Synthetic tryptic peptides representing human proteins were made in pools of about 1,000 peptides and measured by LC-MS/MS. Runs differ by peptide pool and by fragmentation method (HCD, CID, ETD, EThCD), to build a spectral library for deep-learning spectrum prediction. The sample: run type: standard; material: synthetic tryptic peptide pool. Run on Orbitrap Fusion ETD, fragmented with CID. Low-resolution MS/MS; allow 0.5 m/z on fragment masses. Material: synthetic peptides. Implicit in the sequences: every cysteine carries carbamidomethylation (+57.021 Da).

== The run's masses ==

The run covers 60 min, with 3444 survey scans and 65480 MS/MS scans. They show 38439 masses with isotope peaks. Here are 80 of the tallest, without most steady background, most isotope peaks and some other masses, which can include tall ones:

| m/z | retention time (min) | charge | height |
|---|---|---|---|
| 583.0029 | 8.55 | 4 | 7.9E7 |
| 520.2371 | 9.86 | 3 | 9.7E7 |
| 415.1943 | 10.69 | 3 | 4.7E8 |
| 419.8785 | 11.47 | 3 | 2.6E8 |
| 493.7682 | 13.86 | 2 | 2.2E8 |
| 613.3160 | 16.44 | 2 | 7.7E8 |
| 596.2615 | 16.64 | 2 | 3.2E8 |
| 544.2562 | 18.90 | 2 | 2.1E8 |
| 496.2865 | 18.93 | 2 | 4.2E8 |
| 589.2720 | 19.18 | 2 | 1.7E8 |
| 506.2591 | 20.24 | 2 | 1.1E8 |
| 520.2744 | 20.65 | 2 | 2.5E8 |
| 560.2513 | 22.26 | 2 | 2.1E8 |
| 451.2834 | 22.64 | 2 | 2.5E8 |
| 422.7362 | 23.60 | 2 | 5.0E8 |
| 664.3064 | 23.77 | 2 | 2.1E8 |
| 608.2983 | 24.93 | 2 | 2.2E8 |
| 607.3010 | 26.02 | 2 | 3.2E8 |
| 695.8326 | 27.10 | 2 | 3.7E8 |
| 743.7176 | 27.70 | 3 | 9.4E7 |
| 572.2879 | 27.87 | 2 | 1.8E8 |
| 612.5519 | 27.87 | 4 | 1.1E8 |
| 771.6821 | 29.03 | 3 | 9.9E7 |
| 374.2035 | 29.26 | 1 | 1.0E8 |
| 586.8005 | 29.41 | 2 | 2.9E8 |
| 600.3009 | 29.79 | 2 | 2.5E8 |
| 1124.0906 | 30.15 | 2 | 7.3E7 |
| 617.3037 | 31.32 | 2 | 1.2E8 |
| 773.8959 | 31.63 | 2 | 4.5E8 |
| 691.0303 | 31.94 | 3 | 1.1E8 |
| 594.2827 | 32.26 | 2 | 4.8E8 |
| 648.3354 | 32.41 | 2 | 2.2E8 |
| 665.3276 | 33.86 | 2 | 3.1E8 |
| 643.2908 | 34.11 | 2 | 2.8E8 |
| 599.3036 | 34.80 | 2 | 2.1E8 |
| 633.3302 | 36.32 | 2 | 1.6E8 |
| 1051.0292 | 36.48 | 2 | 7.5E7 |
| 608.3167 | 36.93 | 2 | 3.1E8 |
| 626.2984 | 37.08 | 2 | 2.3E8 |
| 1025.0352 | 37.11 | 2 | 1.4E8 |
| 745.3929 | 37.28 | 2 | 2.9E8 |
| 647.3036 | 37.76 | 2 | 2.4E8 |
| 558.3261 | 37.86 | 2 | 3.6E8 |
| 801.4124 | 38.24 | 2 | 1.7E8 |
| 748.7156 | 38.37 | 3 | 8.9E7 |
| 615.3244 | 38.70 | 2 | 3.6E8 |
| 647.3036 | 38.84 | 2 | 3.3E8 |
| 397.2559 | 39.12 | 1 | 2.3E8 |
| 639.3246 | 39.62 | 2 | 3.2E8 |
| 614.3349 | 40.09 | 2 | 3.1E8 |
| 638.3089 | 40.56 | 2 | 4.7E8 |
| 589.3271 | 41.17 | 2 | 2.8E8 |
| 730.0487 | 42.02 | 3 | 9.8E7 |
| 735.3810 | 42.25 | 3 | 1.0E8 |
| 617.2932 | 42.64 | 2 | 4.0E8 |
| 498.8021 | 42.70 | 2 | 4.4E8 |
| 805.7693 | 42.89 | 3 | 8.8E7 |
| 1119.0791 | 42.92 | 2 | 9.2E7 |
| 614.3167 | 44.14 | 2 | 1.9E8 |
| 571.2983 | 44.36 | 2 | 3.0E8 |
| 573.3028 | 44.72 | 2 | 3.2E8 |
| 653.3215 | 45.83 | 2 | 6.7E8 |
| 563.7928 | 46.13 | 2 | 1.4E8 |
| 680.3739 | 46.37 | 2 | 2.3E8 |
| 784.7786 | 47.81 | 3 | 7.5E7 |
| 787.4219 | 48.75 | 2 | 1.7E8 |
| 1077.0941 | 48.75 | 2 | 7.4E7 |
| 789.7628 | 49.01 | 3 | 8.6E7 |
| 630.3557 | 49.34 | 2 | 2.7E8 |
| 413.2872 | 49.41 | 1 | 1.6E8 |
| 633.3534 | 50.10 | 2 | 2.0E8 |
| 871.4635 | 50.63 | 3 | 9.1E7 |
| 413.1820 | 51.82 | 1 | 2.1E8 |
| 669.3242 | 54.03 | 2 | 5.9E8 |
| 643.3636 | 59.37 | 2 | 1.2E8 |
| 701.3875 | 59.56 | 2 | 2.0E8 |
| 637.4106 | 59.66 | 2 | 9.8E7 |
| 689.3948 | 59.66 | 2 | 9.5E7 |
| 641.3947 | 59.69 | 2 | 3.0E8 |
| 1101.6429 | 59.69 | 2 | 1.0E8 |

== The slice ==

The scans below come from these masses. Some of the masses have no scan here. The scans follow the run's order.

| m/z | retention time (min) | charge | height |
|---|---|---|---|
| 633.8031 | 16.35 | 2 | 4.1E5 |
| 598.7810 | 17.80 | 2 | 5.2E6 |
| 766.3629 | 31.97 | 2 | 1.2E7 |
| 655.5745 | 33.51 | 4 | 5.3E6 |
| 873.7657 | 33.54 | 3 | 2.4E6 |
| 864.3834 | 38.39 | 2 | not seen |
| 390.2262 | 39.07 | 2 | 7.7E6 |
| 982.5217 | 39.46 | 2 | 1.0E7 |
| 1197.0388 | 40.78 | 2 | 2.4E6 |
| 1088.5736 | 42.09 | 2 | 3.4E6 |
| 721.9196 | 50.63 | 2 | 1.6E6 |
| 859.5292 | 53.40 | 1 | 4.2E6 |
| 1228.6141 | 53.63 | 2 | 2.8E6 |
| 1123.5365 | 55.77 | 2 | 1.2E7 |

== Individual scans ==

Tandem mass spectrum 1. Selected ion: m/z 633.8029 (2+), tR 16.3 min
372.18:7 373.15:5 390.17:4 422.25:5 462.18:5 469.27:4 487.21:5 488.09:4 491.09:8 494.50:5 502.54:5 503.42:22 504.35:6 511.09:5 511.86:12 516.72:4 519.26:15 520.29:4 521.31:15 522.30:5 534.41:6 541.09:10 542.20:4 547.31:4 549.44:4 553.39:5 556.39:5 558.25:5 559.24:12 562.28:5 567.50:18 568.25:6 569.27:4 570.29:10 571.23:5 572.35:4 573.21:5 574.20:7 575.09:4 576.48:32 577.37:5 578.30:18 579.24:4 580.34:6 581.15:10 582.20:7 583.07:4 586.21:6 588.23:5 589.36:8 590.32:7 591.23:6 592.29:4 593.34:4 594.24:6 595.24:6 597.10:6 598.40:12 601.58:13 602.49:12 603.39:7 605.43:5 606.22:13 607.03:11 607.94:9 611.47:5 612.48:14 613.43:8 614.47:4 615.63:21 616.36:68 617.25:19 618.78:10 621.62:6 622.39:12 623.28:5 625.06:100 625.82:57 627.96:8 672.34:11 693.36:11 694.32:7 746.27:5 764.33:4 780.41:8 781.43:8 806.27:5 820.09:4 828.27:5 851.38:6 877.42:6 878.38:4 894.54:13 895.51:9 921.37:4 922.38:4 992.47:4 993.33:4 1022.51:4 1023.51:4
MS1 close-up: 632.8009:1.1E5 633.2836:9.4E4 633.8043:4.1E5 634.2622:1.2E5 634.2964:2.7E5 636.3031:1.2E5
Putative peptide: DEQNSGDVFKK
Conf.: 0.99
Explained peaks:
y3 422.25
b4 487.21
y9^2 511.86
y4 521.31
y4 M+1 522.30
b5 574.20
y10^2 576.48
parent-H2O^2 625.06
y6 693.36
b7 746.27
y7 780.41
b8-NH3 828.27
y8 894.54
y8 M+1 895.51
b9 992.47
y9 1022.51

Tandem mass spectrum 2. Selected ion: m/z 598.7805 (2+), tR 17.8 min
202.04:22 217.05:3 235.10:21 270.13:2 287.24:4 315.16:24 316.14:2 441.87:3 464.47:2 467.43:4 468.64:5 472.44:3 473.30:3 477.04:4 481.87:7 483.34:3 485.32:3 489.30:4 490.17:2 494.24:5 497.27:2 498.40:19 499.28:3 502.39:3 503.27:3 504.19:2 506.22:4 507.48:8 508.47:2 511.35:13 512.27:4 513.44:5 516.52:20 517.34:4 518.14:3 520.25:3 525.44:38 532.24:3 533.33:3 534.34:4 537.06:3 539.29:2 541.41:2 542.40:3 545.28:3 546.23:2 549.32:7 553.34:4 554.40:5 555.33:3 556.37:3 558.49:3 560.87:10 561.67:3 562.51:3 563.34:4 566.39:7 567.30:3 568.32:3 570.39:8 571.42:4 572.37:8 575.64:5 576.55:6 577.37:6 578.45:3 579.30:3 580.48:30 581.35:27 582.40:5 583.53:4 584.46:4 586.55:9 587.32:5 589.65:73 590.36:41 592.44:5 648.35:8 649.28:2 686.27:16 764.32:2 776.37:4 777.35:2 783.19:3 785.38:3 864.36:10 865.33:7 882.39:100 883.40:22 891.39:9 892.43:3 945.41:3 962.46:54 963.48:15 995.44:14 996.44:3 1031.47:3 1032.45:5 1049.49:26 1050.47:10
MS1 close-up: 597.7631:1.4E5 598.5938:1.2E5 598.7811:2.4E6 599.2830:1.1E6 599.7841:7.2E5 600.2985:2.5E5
Putative peptide: SNLPVHQDASE
Conf.: 0.99
Explained peaks:
b2 202.04
y2-H2O 217.05
y2 235.10
a3 287.24
b3 315.16
b5-NH3 494.24
y9^2 498.40
b5 511.35
b5 M+1 512.27
b10^2 525.44
parent-H2O^2 589.65
b6 648.35
b6 M+1 649.28
y6 686.27
b7 776.37
b7 M+1 777.35
y7 785.38
y8-H2O 864.36
y8 882.39
y8 M+1 883.40
b8 891.39
b8 M+1 892.43
b9-NH3 945.41
b9 962.46
b9 M+1 963.48
y9 995.44
y9 M+1 996.44
b10-H2O 1031.47
b10-NH3 1032.45
b10 1049.49
b10 M+1 1050.47

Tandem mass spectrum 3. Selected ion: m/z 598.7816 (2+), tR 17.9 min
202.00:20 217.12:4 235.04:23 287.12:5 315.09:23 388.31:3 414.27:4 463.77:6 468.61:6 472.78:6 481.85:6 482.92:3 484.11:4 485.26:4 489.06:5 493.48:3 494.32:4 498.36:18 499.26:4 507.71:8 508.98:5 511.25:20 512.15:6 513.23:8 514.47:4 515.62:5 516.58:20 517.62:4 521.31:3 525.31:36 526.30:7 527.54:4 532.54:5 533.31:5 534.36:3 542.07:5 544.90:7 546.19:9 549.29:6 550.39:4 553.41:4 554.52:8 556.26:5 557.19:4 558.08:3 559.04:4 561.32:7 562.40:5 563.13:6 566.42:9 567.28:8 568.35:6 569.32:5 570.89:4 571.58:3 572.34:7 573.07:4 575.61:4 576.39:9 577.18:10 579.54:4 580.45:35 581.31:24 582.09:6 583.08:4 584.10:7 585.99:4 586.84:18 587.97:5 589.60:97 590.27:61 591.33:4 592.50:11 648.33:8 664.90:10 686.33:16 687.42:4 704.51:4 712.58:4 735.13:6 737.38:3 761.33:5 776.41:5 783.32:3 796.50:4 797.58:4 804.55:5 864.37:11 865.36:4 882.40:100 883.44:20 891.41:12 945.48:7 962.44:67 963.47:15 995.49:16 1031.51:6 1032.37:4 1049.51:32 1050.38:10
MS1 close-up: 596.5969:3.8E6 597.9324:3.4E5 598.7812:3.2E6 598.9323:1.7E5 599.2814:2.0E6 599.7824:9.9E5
Same precursor as scan 2 and at about the same time. The peaks in common include that scan's b9, b10, b10^2, y2, y6, y8, y9 and y9^2.
Putative peptide: SNLPVHQDASE
Conf.: 0.99
Explained peaks:
b2 202.00
y2 235.04
a3 287.12
b3 315.09
b5-NH3 494.32
y9^2 498.36
b5 511.25
b5 M+1 512.15
b10^2 525.31
y10-H2O^2 546.19
parent-H2O^2 589.60
b6 648.33
y6 686.33
y6 M+1 687.42
b7 776.41
y8-H2O 864.37
y8 882.40
y8 M+1 883.44
b8 891.41
b9-NH3 945.48
b9 962.44
b9 M+1 963.47
y9 995.49
b10-H2O 1031.51
b10 1049.51
b10 M+1 1050.38

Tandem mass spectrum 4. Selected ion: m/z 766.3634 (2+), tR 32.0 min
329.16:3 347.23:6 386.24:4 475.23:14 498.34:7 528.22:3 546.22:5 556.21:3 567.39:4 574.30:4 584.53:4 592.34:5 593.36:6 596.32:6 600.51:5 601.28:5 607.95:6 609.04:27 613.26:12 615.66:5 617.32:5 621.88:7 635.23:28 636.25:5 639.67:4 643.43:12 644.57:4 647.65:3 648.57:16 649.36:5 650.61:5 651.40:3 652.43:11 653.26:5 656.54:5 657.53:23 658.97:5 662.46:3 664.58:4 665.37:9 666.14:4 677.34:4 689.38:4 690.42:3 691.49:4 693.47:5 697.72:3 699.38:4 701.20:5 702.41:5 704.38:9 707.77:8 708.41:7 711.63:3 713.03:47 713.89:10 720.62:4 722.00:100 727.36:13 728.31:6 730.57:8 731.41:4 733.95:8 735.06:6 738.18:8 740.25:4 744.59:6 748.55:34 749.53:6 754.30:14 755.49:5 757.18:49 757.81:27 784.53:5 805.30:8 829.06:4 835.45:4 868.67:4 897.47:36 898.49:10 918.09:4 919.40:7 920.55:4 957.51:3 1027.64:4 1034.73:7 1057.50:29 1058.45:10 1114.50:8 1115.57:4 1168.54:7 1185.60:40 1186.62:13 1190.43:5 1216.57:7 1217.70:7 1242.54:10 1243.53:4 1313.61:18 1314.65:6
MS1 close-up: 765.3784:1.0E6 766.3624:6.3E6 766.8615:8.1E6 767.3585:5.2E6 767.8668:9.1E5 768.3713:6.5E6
Putative peptide: LDLRDNGLCGAGAEA
Conf.: 0.99
Explained peaks:
y4-H2O 329.16
y4 347.23
y6 475.23
b4 498.34
b5-NH3 596.32
b5 613.26
y7-H2O 617.32
y7 635.23
y7 M+1 636.25
y13-H2O^2 643.43
y13^2 652.43
b13^2 657.53
a6 699.38
b14-H2O^2 713.03
b14^2 722.00
b6 727.36
b6 M+1 728.31
y8 748.55
y8 M+1 749.53
parent-H2O^2 757.18
b7 784.53
y9 805.30
b8 897.47
b8 M+1 898.49
y10 919.40
y10 M+1 920.55
b9 1057.50
b9 M+1 1058.45
b10 1114.50
b10 M+1 1115.57
b11-NH3 1168.54
b11 1185.60
b11 M+1 1186.62
y12 1190.43
b12 1242.54
b12 M+1 1243.53
b13 1313.61
b13 M+1 1314.65

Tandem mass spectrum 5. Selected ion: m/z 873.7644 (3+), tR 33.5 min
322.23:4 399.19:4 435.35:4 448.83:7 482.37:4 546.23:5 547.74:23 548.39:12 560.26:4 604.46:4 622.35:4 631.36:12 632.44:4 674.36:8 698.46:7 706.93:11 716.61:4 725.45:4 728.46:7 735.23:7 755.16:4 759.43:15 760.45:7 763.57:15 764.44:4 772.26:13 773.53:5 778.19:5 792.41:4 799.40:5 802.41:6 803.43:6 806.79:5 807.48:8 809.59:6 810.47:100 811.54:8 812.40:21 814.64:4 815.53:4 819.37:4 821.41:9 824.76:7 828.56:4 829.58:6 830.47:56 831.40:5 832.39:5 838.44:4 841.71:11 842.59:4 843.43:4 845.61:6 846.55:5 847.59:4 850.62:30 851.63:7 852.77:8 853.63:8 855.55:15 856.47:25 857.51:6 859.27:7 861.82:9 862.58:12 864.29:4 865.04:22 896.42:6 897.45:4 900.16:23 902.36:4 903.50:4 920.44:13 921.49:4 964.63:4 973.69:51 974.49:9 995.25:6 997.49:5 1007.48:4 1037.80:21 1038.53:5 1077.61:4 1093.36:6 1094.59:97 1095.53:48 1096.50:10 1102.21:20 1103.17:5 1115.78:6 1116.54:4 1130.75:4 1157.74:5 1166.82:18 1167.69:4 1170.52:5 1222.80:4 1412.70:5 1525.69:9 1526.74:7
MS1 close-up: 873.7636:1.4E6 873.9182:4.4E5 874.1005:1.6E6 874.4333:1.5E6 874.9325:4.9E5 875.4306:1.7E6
Putative peptide: WTEEKFVSYQNIPTHQAQAWR
Conf.: 0.99
Explained peaks:
b3-H2O 399.19
b4 546.23
y9^2 547.74
y4 560.26
y10^2 604.46
y5 631.36
y5 M+1 632.44
b5 674.36
b11^2 706.93
y12^2 725.45
y6 759.43
y6 M+1 760.45
b12^2 763.57
b6 821.41
y14-H2O^2 841.71
y14^2 850.62
b14^2 862.58
y7 896.42
y7 M+1 897.45
y15^2 900.16
b7-NH3 903.50
b7 920.44
b7 M+1 921.49
y16^2 973.69
b16^2 995.25
y8 997.49
b8 1007.48
y17^2 1037.80
y9 1094.59
y9 M+1 1095.53
y18^2 1102.21
y19^2 1166.82
b9 1170.52
b11 1412.70
b12 1525.69
b12 M+1 1526.74

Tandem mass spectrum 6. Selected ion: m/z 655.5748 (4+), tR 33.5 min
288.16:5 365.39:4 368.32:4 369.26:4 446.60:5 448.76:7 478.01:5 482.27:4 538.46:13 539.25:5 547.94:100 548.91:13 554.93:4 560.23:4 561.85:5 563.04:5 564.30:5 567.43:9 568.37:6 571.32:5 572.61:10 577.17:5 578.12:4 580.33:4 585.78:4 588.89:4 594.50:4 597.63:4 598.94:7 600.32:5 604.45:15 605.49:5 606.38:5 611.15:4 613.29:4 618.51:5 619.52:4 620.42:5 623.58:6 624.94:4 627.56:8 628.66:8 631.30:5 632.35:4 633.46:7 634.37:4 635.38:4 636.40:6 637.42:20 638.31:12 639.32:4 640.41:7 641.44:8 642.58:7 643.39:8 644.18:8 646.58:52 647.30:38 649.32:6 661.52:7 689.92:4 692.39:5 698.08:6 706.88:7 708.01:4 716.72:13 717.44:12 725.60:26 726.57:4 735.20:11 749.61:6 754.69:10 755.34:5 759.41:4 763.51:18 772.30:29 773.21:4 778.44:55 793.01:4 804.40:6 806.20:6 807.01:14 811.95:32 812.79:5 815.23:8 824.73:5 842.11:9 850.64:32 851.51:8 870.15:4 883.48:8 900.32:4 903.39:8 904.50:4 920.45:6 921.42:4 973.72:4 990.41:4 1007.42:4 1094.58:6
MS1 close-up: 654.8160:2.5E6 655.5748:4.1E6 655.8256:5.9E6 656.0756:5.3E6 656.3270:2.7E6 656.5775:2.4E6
The same neutral mass as scan 5, at another charge and at about the same time. The peaks in common include that scan's b12^2, y4, y5, y6, y9^2, y10^2, y12^2 and y14^2.
Putative peptide: WTEEKFVSYQNIPTHQAQAWR
Conf.: 0.99
Explained peaks:
b2 288.16
y13^3 538.46
y9^2 547.94
y4 560.23
y14^3 567.43
y10^2 604.45
y5 631.30
y12^2 725.60
y18^3 735.20
y6 759.41
b12^2 763.51
y19^3 778.44
y13^2 807.01
b13^2 or y20^3 811.95
y14^2 850.64
b7 920.45
b7 M+1 921.42
b8 1007.42

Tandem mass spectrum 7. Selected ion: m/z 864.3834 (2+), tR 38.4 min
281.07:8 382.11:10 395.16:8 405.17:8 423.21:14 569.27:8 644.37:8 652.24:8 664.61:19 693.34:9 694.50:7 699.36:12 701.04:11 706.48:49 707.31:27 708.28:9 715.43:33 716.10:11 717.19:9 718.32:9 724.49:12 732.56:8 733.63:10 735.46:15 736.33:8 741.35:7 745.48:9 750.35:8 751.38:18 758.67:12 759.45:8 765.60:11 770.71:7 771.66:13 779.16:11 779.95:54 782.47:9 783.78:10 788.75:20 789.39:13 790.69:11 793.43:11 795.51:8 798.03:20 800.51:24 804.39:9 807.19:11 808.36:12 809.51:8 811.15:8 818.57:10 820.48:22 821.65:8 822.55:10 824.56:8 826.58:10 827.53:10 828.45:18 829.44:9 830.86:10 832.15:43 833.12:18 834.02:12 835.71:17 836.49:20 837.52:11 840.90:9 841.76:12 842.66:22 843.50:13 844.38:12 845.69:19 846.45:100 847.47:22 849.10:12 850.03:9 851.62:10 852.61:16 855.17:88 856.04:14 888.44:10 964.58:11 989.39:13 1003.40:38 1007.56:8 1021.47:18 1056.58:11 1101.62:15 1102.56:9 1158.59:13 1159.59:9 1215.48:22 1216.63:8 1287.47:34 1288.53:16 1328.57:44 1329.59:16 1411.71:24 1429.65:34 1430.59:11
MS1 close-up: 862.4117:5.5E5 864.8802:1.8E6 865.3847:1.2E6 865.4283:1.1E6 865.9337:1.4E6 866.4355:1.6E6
Putative peptide: EPTIPHACDPDLTFD
Conf.: 0.99
Explained peaks:
y2 281.07
y3 382.11
b4-H2O 423.21
y11^2 644.37
y12^2 701.04
y13^2 751.38
parent-H2O^2 855.17
b8-H2O 888.44
b9-H2O 1003.40
b9 1021.47
b11-H2O 1215.48
b11-H2O M+1 1216.63
y11 1287.47
y11 M+1 1288.53
b12-H2O 1328.57
b12-H2O M+1 1329.59
b13-H2O 1429.65
b13-H2O M+1 1430.59

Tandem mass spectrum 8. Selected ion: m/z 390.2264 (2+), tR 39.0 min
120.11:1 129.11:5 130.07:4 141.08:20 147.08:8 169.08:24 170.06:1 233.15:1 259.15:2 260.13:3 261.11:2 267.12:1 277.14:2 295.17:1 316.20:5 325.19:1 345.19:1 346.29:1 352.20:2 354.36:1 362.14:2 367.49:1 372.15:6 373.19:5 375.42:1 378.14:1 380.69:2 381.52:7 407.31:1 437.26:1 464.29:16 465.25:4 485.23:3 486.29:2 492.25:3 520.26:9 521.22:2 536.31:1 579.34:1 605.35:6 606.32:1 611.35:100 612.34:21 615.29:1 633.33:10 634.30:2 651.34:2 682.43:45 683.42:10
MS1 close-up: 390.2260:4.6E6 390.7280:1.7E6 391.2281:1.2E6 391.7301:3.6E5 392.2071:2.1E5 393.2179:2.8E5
Putative peptide: PAFGFLK
Conf.: 0.99
Explained peaks:
y1-H2O 129.11
a2 141.08
y1 147.08
b2 169.08
y2 260.13
b3 316.20
b4 373.19
y4 464.29
y4 M+1 465.25
a5 492.25
b5 520.26
b5 M+1 521.22
a6 605.35
y5 611.35
y5 M+1 612.34
b6 633.33
b6 M+1 634.30
y6 682.43
y6 M+1 683.42

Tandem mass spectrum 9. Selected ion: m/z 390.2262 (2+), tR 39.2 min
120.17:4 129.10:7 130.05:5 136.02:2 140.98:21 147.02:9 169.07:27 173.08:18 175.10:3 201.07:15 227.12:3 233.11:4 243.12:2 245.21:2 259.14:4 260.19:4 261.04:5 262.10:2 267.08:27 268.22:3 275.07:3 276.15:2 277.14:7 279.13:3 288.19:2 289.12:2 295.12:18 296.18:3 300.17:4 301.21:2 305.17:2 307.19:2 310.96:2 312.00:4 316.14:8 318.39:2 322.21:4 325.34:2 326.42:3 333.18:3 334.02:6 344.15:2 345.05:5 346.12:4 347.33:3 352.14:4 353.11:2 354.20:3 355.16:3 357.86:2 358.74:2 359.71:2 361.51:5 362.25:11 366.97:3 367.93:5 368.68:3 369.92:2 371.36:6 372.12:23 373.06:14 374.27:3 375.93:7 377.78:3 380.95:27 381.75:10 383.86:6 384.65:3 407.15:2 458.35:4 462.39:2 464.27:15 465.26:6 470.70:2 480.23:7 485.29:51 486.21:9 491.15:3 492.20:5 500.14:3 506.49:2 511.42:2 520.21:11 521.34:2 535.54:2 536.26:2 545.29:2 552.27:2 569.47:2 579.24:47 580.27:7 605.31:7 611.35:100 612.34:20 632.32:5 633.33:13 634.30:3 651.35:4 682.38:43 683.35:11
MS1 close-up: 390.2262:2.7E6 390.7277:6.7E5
The same precursor as scan 8 and at about the same time. Recurring here: that scan's b3, b5, b6, y1, y2, y4, y5 and y6.
Putative peptide: PAFGFLK
Conf.: 0.99
Explained peaks:
y1-H2O 129.10
a2 140.98
y1 147.02
b2 169.07
y2-NH3 243.12
y2 260.19
a3 288.19
b3 316.14
b4-H2O 355.16
y4 464.27
y4 M+1 465.26
b5 520.21
b5 M+1 521.34
y5 611.35
y5 M+1 612.34
b6 633.33
b6 M+1 634.30
y6 682.38
y6 M+1 683.35

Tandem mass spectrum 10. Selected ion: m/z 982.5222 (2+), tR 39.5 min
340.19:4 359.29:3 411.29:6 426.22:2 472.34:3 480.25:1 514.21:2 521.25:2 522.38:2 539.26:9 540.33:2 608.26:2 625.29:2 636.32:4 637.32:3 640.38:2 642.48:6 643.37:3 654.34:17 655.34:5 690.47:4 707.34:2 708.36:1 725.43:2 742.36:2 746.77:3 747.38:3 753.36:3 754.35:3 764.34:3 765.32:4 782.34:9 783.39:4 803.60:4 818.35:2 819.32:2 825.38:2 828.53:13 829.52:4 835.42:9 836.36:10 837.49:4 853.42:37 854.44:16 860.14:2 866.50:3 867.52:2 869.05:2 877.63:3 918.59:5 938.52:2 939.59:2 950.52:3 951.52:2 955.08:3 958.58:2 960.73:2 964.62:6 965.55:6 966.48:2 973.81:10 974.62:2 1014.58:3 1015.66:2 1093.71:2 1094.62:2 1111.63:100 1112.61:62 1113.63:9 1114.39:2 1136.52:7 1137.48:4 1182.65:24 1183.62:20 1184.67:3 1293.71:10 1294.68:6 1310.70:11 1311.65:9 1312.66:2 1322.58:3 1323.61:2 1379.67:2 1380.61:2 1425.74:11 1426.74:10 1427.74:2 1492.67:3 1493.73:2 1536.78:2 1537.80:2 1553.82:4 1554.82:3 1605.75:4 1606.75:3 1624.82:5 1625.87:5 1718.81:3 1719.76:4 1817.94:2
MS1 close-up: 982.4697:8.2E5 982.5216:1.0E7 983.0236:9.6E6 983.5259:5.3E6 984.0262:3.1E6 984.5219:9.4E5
Putative peptide: PLEAQDQAPGEGEGLLIVK
Conf.: 0.99
Explained peaks:
b3 340.19
y3 359.29
b4 411.29
y4 472.34
b5-H2O 521.25
b5 539.26
b5 M+1 540.33
b6-H2O 636.32
y6 642.48
y6 M+1 643.37
b6 654.34
b6 M+1 655.34
a7 754.35
b7-H2O 764.34
b7-NH3 765.32
b7 782.34
b7 M+1 783.39
y8 828.53
y8 M+1 829.52
b8-H2O 835.42
b8-NH3 836.36
b8-NH3 M+1 837.49
b8 853.42
b8 M+1 854.44
y17^2 877.63
y9-H2O 939.59
b9 950.52
b9 M+1 951.52
parent-H2O^2 973.81
y10 1014.58
y10 M+1 1015.66
y11 1111.63
y11 M+1 1112.61
b11 1136.52
b11 M+1 1137.48
y12 1182.65
y12 M+1 1183.62
y13-NH3 1293.71
y13 1310.70
y13 M+1 1311.65
b13 1322.58
b13 M+1 1323.61
y14 1425.74
y14 M+1 1426.74
b15 1492.67
b15 M+1 1493.73
y15 1553.82
y15 M+1 1554.82
b16 1605.75
y16 1624.82
y16 M+1 1625.87
b17 1718.81
b17 M+1 1719.76
b18 1817.94

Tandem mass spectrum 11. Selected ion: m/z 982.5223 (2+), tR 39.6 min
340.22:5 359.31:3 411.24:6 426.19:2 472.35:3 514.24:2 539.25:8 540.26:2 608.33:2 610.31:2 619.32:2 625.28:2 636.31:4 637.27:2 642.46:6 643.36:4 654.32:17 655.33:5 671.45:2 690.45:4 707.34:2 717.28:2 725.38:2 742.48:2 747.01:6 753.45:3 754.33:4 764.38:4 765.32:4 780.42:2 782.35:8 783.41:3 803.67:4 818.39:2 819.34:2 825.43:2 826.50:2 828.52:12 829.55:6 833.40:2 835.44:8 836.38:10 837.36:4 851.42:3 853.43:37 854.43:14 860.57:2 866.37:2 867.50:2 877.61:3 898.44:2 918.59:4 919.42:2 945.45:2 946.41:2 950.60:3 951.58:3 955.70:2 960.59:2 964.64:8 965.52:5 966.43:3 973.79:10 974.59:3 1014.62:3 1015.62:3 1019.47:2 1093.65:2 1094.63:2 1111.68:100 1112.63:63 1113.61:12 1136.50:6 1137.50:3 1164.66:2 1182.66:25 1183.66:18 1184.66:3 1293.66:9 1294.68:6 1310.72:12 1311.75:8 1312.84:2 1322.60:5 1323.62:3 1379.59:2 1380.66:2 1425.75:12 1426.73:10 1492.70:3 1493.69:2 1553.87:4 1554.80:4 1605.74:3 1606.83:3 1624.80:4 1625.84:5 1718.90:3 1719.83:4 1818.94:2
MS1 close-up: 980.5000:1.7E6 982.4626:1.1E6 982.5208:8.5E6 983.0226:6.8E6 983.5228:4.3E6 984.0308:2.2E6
Same precursor as scan 10 and at about the same time. Shared peaks include that scan's y10, y11, y12, y13, y14, y15, y16 and y17^2.
Putative peptide: PLEAQDQAPGEGEGLLIVK
Conf.: 0.99
Explained peaks:
b3 340.22
y3 359.31
b4 411.24
y4 472.35
b5 539.25
b5 M+1 540.26
b6-H2O 636.31
y6 642.46
b6 654.32
b6 M+1 655.33
y7-H2O 753.45
a7 754.33
b7-H2O 764.38
b7-NH3 765.32
b7 782.35
b7 M+1 783.41
a8 825.43
y8 828.52
y8 M+1 829.55
b8-H2O 835.44
b8-NH3 836.38
b8-NH3 M+1 837.36
b8 853.43
b8 M+1 854.43
y17^2 877.61
b9 950.60
b9 M+1 951.58
parent-H2O^2 973.79
y10 1014.62
y10 M+1 1015.62
y11-H2O 1093.65
y11 1111.68
y11 M+1 1112.63
b11 1136.50
b11 M+1 1137.50
y12-H2O 1164.66
y12 1182.66
y12 M+1 1183.66
y13-NH3 1293.66
y13 1310.72
y13 M+1 1311.75
b13 1322.60
b13 M+1 1323.62
b14 1379.59
b14 M+1 1380.66
y14 1425.75
y14 M+1 1426.73
b15 1492.70
b15 M+1 1493.69
y15 1553.87
y15 M+1 1554.80
b16 1605.74
y16-H2O 1606.83
y16 1624.80
y16 M+1 1625.84
b17 1718.90
b17 M+1 1719.83

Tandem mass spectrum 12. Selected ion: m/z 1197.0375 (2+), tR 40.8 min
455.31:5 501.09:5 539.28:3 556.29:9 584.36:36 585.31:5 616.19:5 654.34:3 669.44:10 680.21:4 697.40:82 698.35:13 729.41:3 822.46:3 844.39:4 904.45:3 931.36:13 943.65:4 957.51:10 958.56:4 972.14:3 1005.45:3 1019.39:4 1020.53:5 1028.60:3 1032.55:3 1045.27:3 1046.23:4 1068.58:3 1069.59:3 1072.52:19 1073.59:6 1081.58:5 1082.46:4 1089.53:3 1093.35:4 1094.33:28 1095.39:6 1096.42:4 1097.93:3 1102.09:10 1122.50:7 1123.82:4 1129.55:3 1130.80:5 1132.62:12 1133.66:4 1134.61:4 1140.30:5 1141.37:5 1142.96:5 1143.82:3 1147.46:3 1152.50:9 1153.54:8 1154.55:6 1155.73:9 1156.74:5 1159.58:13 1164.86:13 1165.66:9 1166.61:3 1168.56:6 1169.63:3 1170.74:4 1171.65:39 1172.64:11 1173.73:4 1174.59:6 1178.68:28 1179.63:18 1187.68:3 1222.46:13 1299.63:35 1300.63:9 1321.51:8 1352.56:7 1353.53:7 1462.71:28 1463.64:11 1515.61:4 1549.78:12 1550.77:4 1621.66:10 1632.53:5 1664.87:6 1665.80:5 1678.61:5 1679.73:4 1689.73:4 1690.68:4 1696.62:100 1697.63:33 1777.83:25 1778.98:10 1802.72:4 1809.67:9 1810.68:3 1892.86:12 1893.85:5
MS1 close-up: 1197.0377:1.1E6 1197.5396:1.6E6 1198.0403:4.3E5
Putative peptide: NRLAEIPYDVQYSDIDYM[Oxidation]DG
Conf.: 0.99
Explained peaks:
b4 455.31
y4 501.09
a5 556.29
b5 584.36
b5 M+1 585.31
y5 616.19
a6 669.44
b6 697.40
b6 M+1 698.35
y6 729.41
y7 844.39
y8 931.36
b8 957.51
b8 M+1 958.56
b9 1072.52
b9 M+1 1073.59
y9 1094.33
y9 M+1 1095.39
b18^2 1102.09
b19^2 1159.58
b10 1171.65
b10 M+1 1172.64
y10 1222.46
b11 1299.63
b11 M+1 1300.63
y11 1321.51
b12 1462.71
b12 M+1 1463.64
b13 1549.78
b13 M+1 1550.77
b14 1664.87
b14 M+1 1665.80
y14-H2O 1678.61
y14 1696.62
y14 M+1 1697.63
b15 1777.83
b15 M+1 1778.98
y15 1809.67
y15 M+1 1810.68
b16 1892.86
b16 M+1 1893.85

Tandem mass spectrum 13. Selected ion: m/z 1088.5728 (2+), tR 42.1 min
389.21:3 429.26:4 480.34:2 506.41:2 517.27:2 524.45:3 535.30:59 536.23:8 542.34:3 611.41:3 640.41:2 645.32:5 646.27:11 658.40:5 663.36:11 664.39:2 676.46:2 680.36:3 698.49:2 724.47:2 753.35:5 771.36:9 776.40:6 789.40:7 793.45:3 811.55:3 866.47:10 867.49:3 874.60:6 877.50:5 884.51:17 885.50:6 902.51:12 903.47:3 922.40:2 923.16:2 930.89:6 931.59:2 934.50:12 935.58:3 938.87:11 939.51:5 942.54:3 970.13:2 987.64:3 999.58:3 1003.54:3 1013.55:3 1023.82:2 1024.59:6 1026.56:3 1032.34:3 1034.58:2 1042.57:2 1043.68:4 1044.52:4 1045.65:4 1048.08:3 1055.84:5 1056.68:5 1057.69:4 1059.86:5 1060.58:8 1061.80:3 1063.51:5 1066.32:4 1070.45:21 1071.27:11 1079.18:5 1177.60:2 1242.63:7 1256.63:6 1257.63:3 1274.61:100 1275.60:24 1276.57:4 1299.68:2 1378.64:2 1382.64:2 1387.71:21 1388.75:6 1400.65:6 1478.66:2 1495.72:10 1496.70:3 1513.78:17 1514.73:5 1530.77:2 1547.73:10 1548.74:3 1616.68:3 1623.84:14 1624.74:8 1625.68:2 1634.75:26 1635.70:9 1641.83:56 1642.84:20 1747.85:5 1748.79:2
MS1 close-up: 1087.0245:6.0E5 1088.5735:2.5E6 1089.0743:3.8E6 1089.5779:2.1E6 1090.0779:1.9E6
Putative peptide: TTIIISCLPNEGTLQPYQK
Conf.: 0.99
Explained peaks:
b4 429.26
y4-H2O 517.27
b5-H2O 524.45
y4 535.30
y4 M+1 536.23
b5 542.34
b6-H2O 611.41
y5-H2O 645.32
y5-NH3 646.27
y5 663.36
y5 M+1 664.39
b7-H2O 771.36
y6 776.40
b7 789.40
y7 877.50
b8-H2O 884.51
b8 902.51
b8 M+1 903.47
y8 934.50
y8 M+1 935.58
b9 999.58
y9 1063.51
y10 1177.60
b11 1242.63
y11-H2O 1256.63
y11 1274.61
y11 M+1 1275.60
b12 1299.68
b13-H2O 1382.64
y12 1387.71
y12 M+1 1388.75
b13 1400.65
b14-H2O 1495.72
b14 1513.78
b14 M+1 1514.73
y13-NH3 1530.77
y13 1547.73
y13 M+1 1548.74
y14-H2O 1616.68
b15-H2O 1623.84
b15-H2O M+1 1624.74
y14 1634.75
y14 M+1 1635.70
b15 1641.83
b15 M+1 1642.84
y15 1747.85
y15 M+1 1748.79

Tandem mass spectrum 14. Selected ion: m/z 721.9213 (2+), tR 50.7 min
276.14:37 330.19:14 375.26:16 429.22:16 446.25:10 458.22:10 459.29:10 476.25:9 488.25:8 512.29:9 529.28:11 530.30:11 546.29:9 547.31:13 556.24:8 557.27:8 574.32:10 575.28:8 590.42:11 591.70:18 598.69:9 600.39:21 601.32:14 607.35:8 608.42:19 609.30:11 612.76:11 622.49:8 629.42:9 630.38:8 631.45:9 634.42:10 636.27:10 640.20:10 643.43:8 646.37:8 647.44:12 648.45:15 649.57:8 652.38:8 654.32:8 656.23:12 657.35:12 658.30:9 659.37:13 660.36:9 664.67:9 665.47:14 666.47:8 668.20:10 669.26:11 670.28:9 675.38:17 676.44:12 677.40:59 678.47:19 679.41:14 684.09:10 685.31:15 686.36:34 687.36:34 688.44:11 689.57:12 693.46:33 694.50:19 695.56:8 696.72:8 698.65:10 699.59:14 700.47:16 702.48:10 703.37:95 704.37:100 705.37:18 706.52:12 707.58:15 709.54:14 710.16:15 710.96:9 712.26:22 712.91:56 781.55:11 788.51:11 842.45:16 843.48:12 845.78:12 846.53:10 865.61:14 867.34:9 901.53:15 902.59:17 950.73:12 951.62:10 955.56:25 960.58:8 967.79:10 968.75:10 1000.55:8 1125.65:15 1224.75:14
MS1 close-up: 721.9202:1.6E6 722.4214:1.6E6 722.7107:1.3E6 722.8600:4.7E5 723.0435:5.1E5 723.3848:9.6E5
Putative peptide: VKQMIEIIGLVAE
Conf.: 0.80
Explained peaks:
y5 488.25
b5 600.39
parent-H2O^2 712.91
b7 842.45
b8 955.56
b10 1125.65
b11 1224.75

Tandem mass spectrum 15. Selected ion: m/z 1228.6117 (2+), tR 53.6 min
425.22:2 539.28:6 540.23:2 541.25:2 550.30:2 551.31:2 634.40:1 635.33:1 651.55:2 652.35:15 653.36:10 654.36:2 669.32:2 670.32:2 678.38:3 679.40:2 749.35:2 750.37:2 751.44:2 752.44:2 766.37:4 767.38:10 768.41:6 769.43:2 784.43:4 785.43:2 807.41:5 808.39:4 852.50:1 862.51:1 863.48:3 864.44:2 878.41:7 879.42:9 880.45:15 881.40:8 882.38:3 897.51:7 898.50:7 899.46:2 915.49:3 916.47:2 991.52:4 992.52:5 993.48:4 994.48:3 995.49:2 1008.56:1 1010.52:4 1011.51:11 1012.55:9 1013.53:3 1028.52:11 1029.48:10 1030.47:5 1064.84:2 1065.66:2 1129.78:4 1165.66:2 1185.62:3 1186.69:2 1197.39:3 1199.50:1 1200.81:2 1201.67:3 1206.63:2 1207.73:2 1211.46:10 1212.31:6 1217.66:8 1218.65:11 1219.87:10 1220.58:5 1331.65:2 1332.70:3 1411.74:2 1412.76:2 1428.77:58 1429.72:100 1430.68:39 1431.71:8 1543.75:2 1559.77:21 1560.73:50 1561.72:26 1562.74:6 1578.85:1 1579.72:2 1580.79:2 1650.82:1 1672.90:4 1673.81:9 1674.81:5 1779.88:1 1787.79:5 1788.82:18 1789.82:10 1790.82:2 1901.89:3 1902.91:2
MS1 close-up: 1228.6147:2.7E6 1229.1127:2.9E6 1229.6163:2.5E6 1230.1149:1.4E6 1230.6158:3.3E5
Putative peptide: QAELNIDIMPNPELAEQFVER
Conf.: 0.99
Explained peaks:
b5-NH3 539.28
b5-NH3 M+1 540.23
y4 550.30
b6-NH3 652.35
y5 678.38
y5 M+1 679.40
b7-H2O 766.37
b7-NH3 767.38
b7-NH3 M+1 768.41
b7 784.43
b7 M+1 785.43
y6 807.41
y7 878.41
b8-H2O 879.42
b8-NH3 880.45
b8-NH3 M+1 881.40
b8 897.51
y8 991.52
b9-H2O 1010.52
b9-NH3 1011.51
b9-NH3 M+1 1012.55
b9 1028.52
y10 1217.66
y12 1428.77
y13 1559.77
b14-H2O 1560.73
b14-H2O M+1 1561.72
b14 1578.85
y14 1672.90
y15 1787.79

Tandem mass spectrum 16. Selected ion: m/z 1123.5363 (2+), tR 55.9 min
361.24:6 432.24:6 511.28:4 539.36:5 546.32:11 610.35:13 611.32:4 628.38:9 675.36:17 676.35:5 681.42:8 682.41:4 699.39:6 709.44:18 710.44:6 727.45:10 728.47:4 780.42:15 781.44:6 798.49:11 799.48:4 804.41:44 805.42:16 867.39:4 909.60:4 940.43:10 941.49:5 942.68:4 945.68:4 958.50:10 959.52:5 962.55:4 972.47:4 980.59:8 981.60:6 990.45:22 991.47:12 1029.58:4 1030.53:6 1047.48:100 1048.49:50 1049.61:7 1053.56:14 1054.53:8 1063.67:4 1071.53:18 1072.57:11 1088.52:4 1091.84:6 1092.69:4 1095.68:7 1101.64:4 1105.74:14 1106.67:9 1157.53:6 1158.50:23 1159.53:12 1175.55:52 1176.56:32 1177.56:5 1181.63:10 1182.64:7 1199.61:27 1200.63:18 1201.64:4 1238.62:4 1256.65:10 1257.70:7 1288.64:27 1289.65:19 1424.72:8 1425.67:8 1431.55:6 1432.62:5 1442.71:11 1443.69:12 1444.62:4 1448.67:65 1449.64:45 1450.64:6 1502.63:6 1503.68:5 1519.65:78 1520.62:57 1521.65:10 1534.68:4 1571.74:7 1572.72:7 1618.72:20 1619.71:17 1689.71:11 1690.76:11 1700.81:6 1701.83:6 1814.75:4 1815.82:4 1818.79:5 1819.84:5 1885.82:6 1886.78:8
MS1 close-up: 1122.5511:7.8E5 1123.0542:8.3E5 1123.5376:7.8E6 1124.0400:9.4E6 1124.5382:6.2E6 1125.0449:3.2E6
Putative peptide: VGTVAEAVACIQGWEENAWR
Conf.: 0.99
Explained peaks:
y2 361.24
y3 432.24
b6-H2O 539.36
y4 546.32
b7-H2O 610.35
b7 628.38
y5 675.36
y5 M+1 676.35
a8 699.39
b8-H2O 709.44
b8-H2O M+1 710.44
b8 727.45
b8 M+1 728.47
b9-H2O 780.42
b9 798.49
b9 M+1 799.48
y6 804.41
y6 M+1 805.42
b10-H2O 940.43
b10 958.50
b10 M+1 959.52
y7-H2O 972.47
y7 990.45
y7 M+1 991.47
y8-NH3 1030.53
y8 1047.48
y8 M+1 1048.49
b11-H2O 1053.56
b11-H2O M+1 1054.53
b11 1071.53
b11 M+1 1072.57
y9-H2O 1157.53
y9-NH3 1158.50
y9-NH3 M+1 1159.53
y9 1175.55
y9 M+1 1176.56
b12-H2O 1181.63
b12 1199.61
b12 M+1 1200.63
b13-H2O 1238.62
b13 1256.65
b13 M+1 1257.70
y10 1288.64
y10 M+1 1289.65
b14-H2O 1424.72
y11-NH3 1431.55
y11-NH3 M+1 1432.62
b14 1442.71
b14 M+1 1443.69
y11 1448.67
y11 M+1 1449.64
y12-NH3 1502.63
y12-NH3 M+1 1503.68
y12 1519.65
y12 M+1 1520.62
b15 1571.74
b15 M+1 1572.72
y13 1618.72
y13 M+1 1619.71
y14 1689.71
y14 M+1 1690.76
b16 1700.81
b16 M+1 1701.83
b17 1814.75
b17 M+1 1815.82
y15 1818.79
y15 M+1 1819.84
b18 1885.82

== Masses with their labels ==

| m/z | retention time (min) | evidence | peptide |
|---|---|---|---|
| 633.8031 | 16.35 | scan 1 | DEQNSGDVFKK |
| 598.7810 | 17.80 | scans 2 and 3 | SNLPVHQDASE |
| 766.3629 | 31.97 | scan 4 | LDLRDNGLCGAGAEA |
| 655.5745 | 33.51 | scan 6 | WTEEKFVSYQNIPTHQAQAWR |
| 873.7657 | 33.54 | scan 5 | WTEEKFVSYQNIPTHQAQAWR |
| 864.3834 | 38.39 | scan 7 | EPTIPHACDPDLTFD |
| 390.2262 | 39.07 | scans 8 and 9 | PAFGFLK |
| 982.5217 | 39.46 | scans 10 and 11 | PLEAQDQAPGEGEGLLIVK |
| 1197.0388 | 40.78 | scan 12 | NRLAEIPYDVQYSDIDYM[Oxidation]DG |
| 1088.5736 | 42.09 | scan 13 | TTIIISCLPNEGTLQPYQK |
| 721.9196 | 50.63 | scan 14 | VKQMIEIIGLVAE (uncertain) |
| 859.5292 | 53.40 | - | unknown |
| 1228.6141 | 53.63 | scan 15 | QAELNIDIMPNPELAEQFVER |
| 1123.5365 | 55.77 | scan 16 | VGTVAEAVACIQGWEENAWR |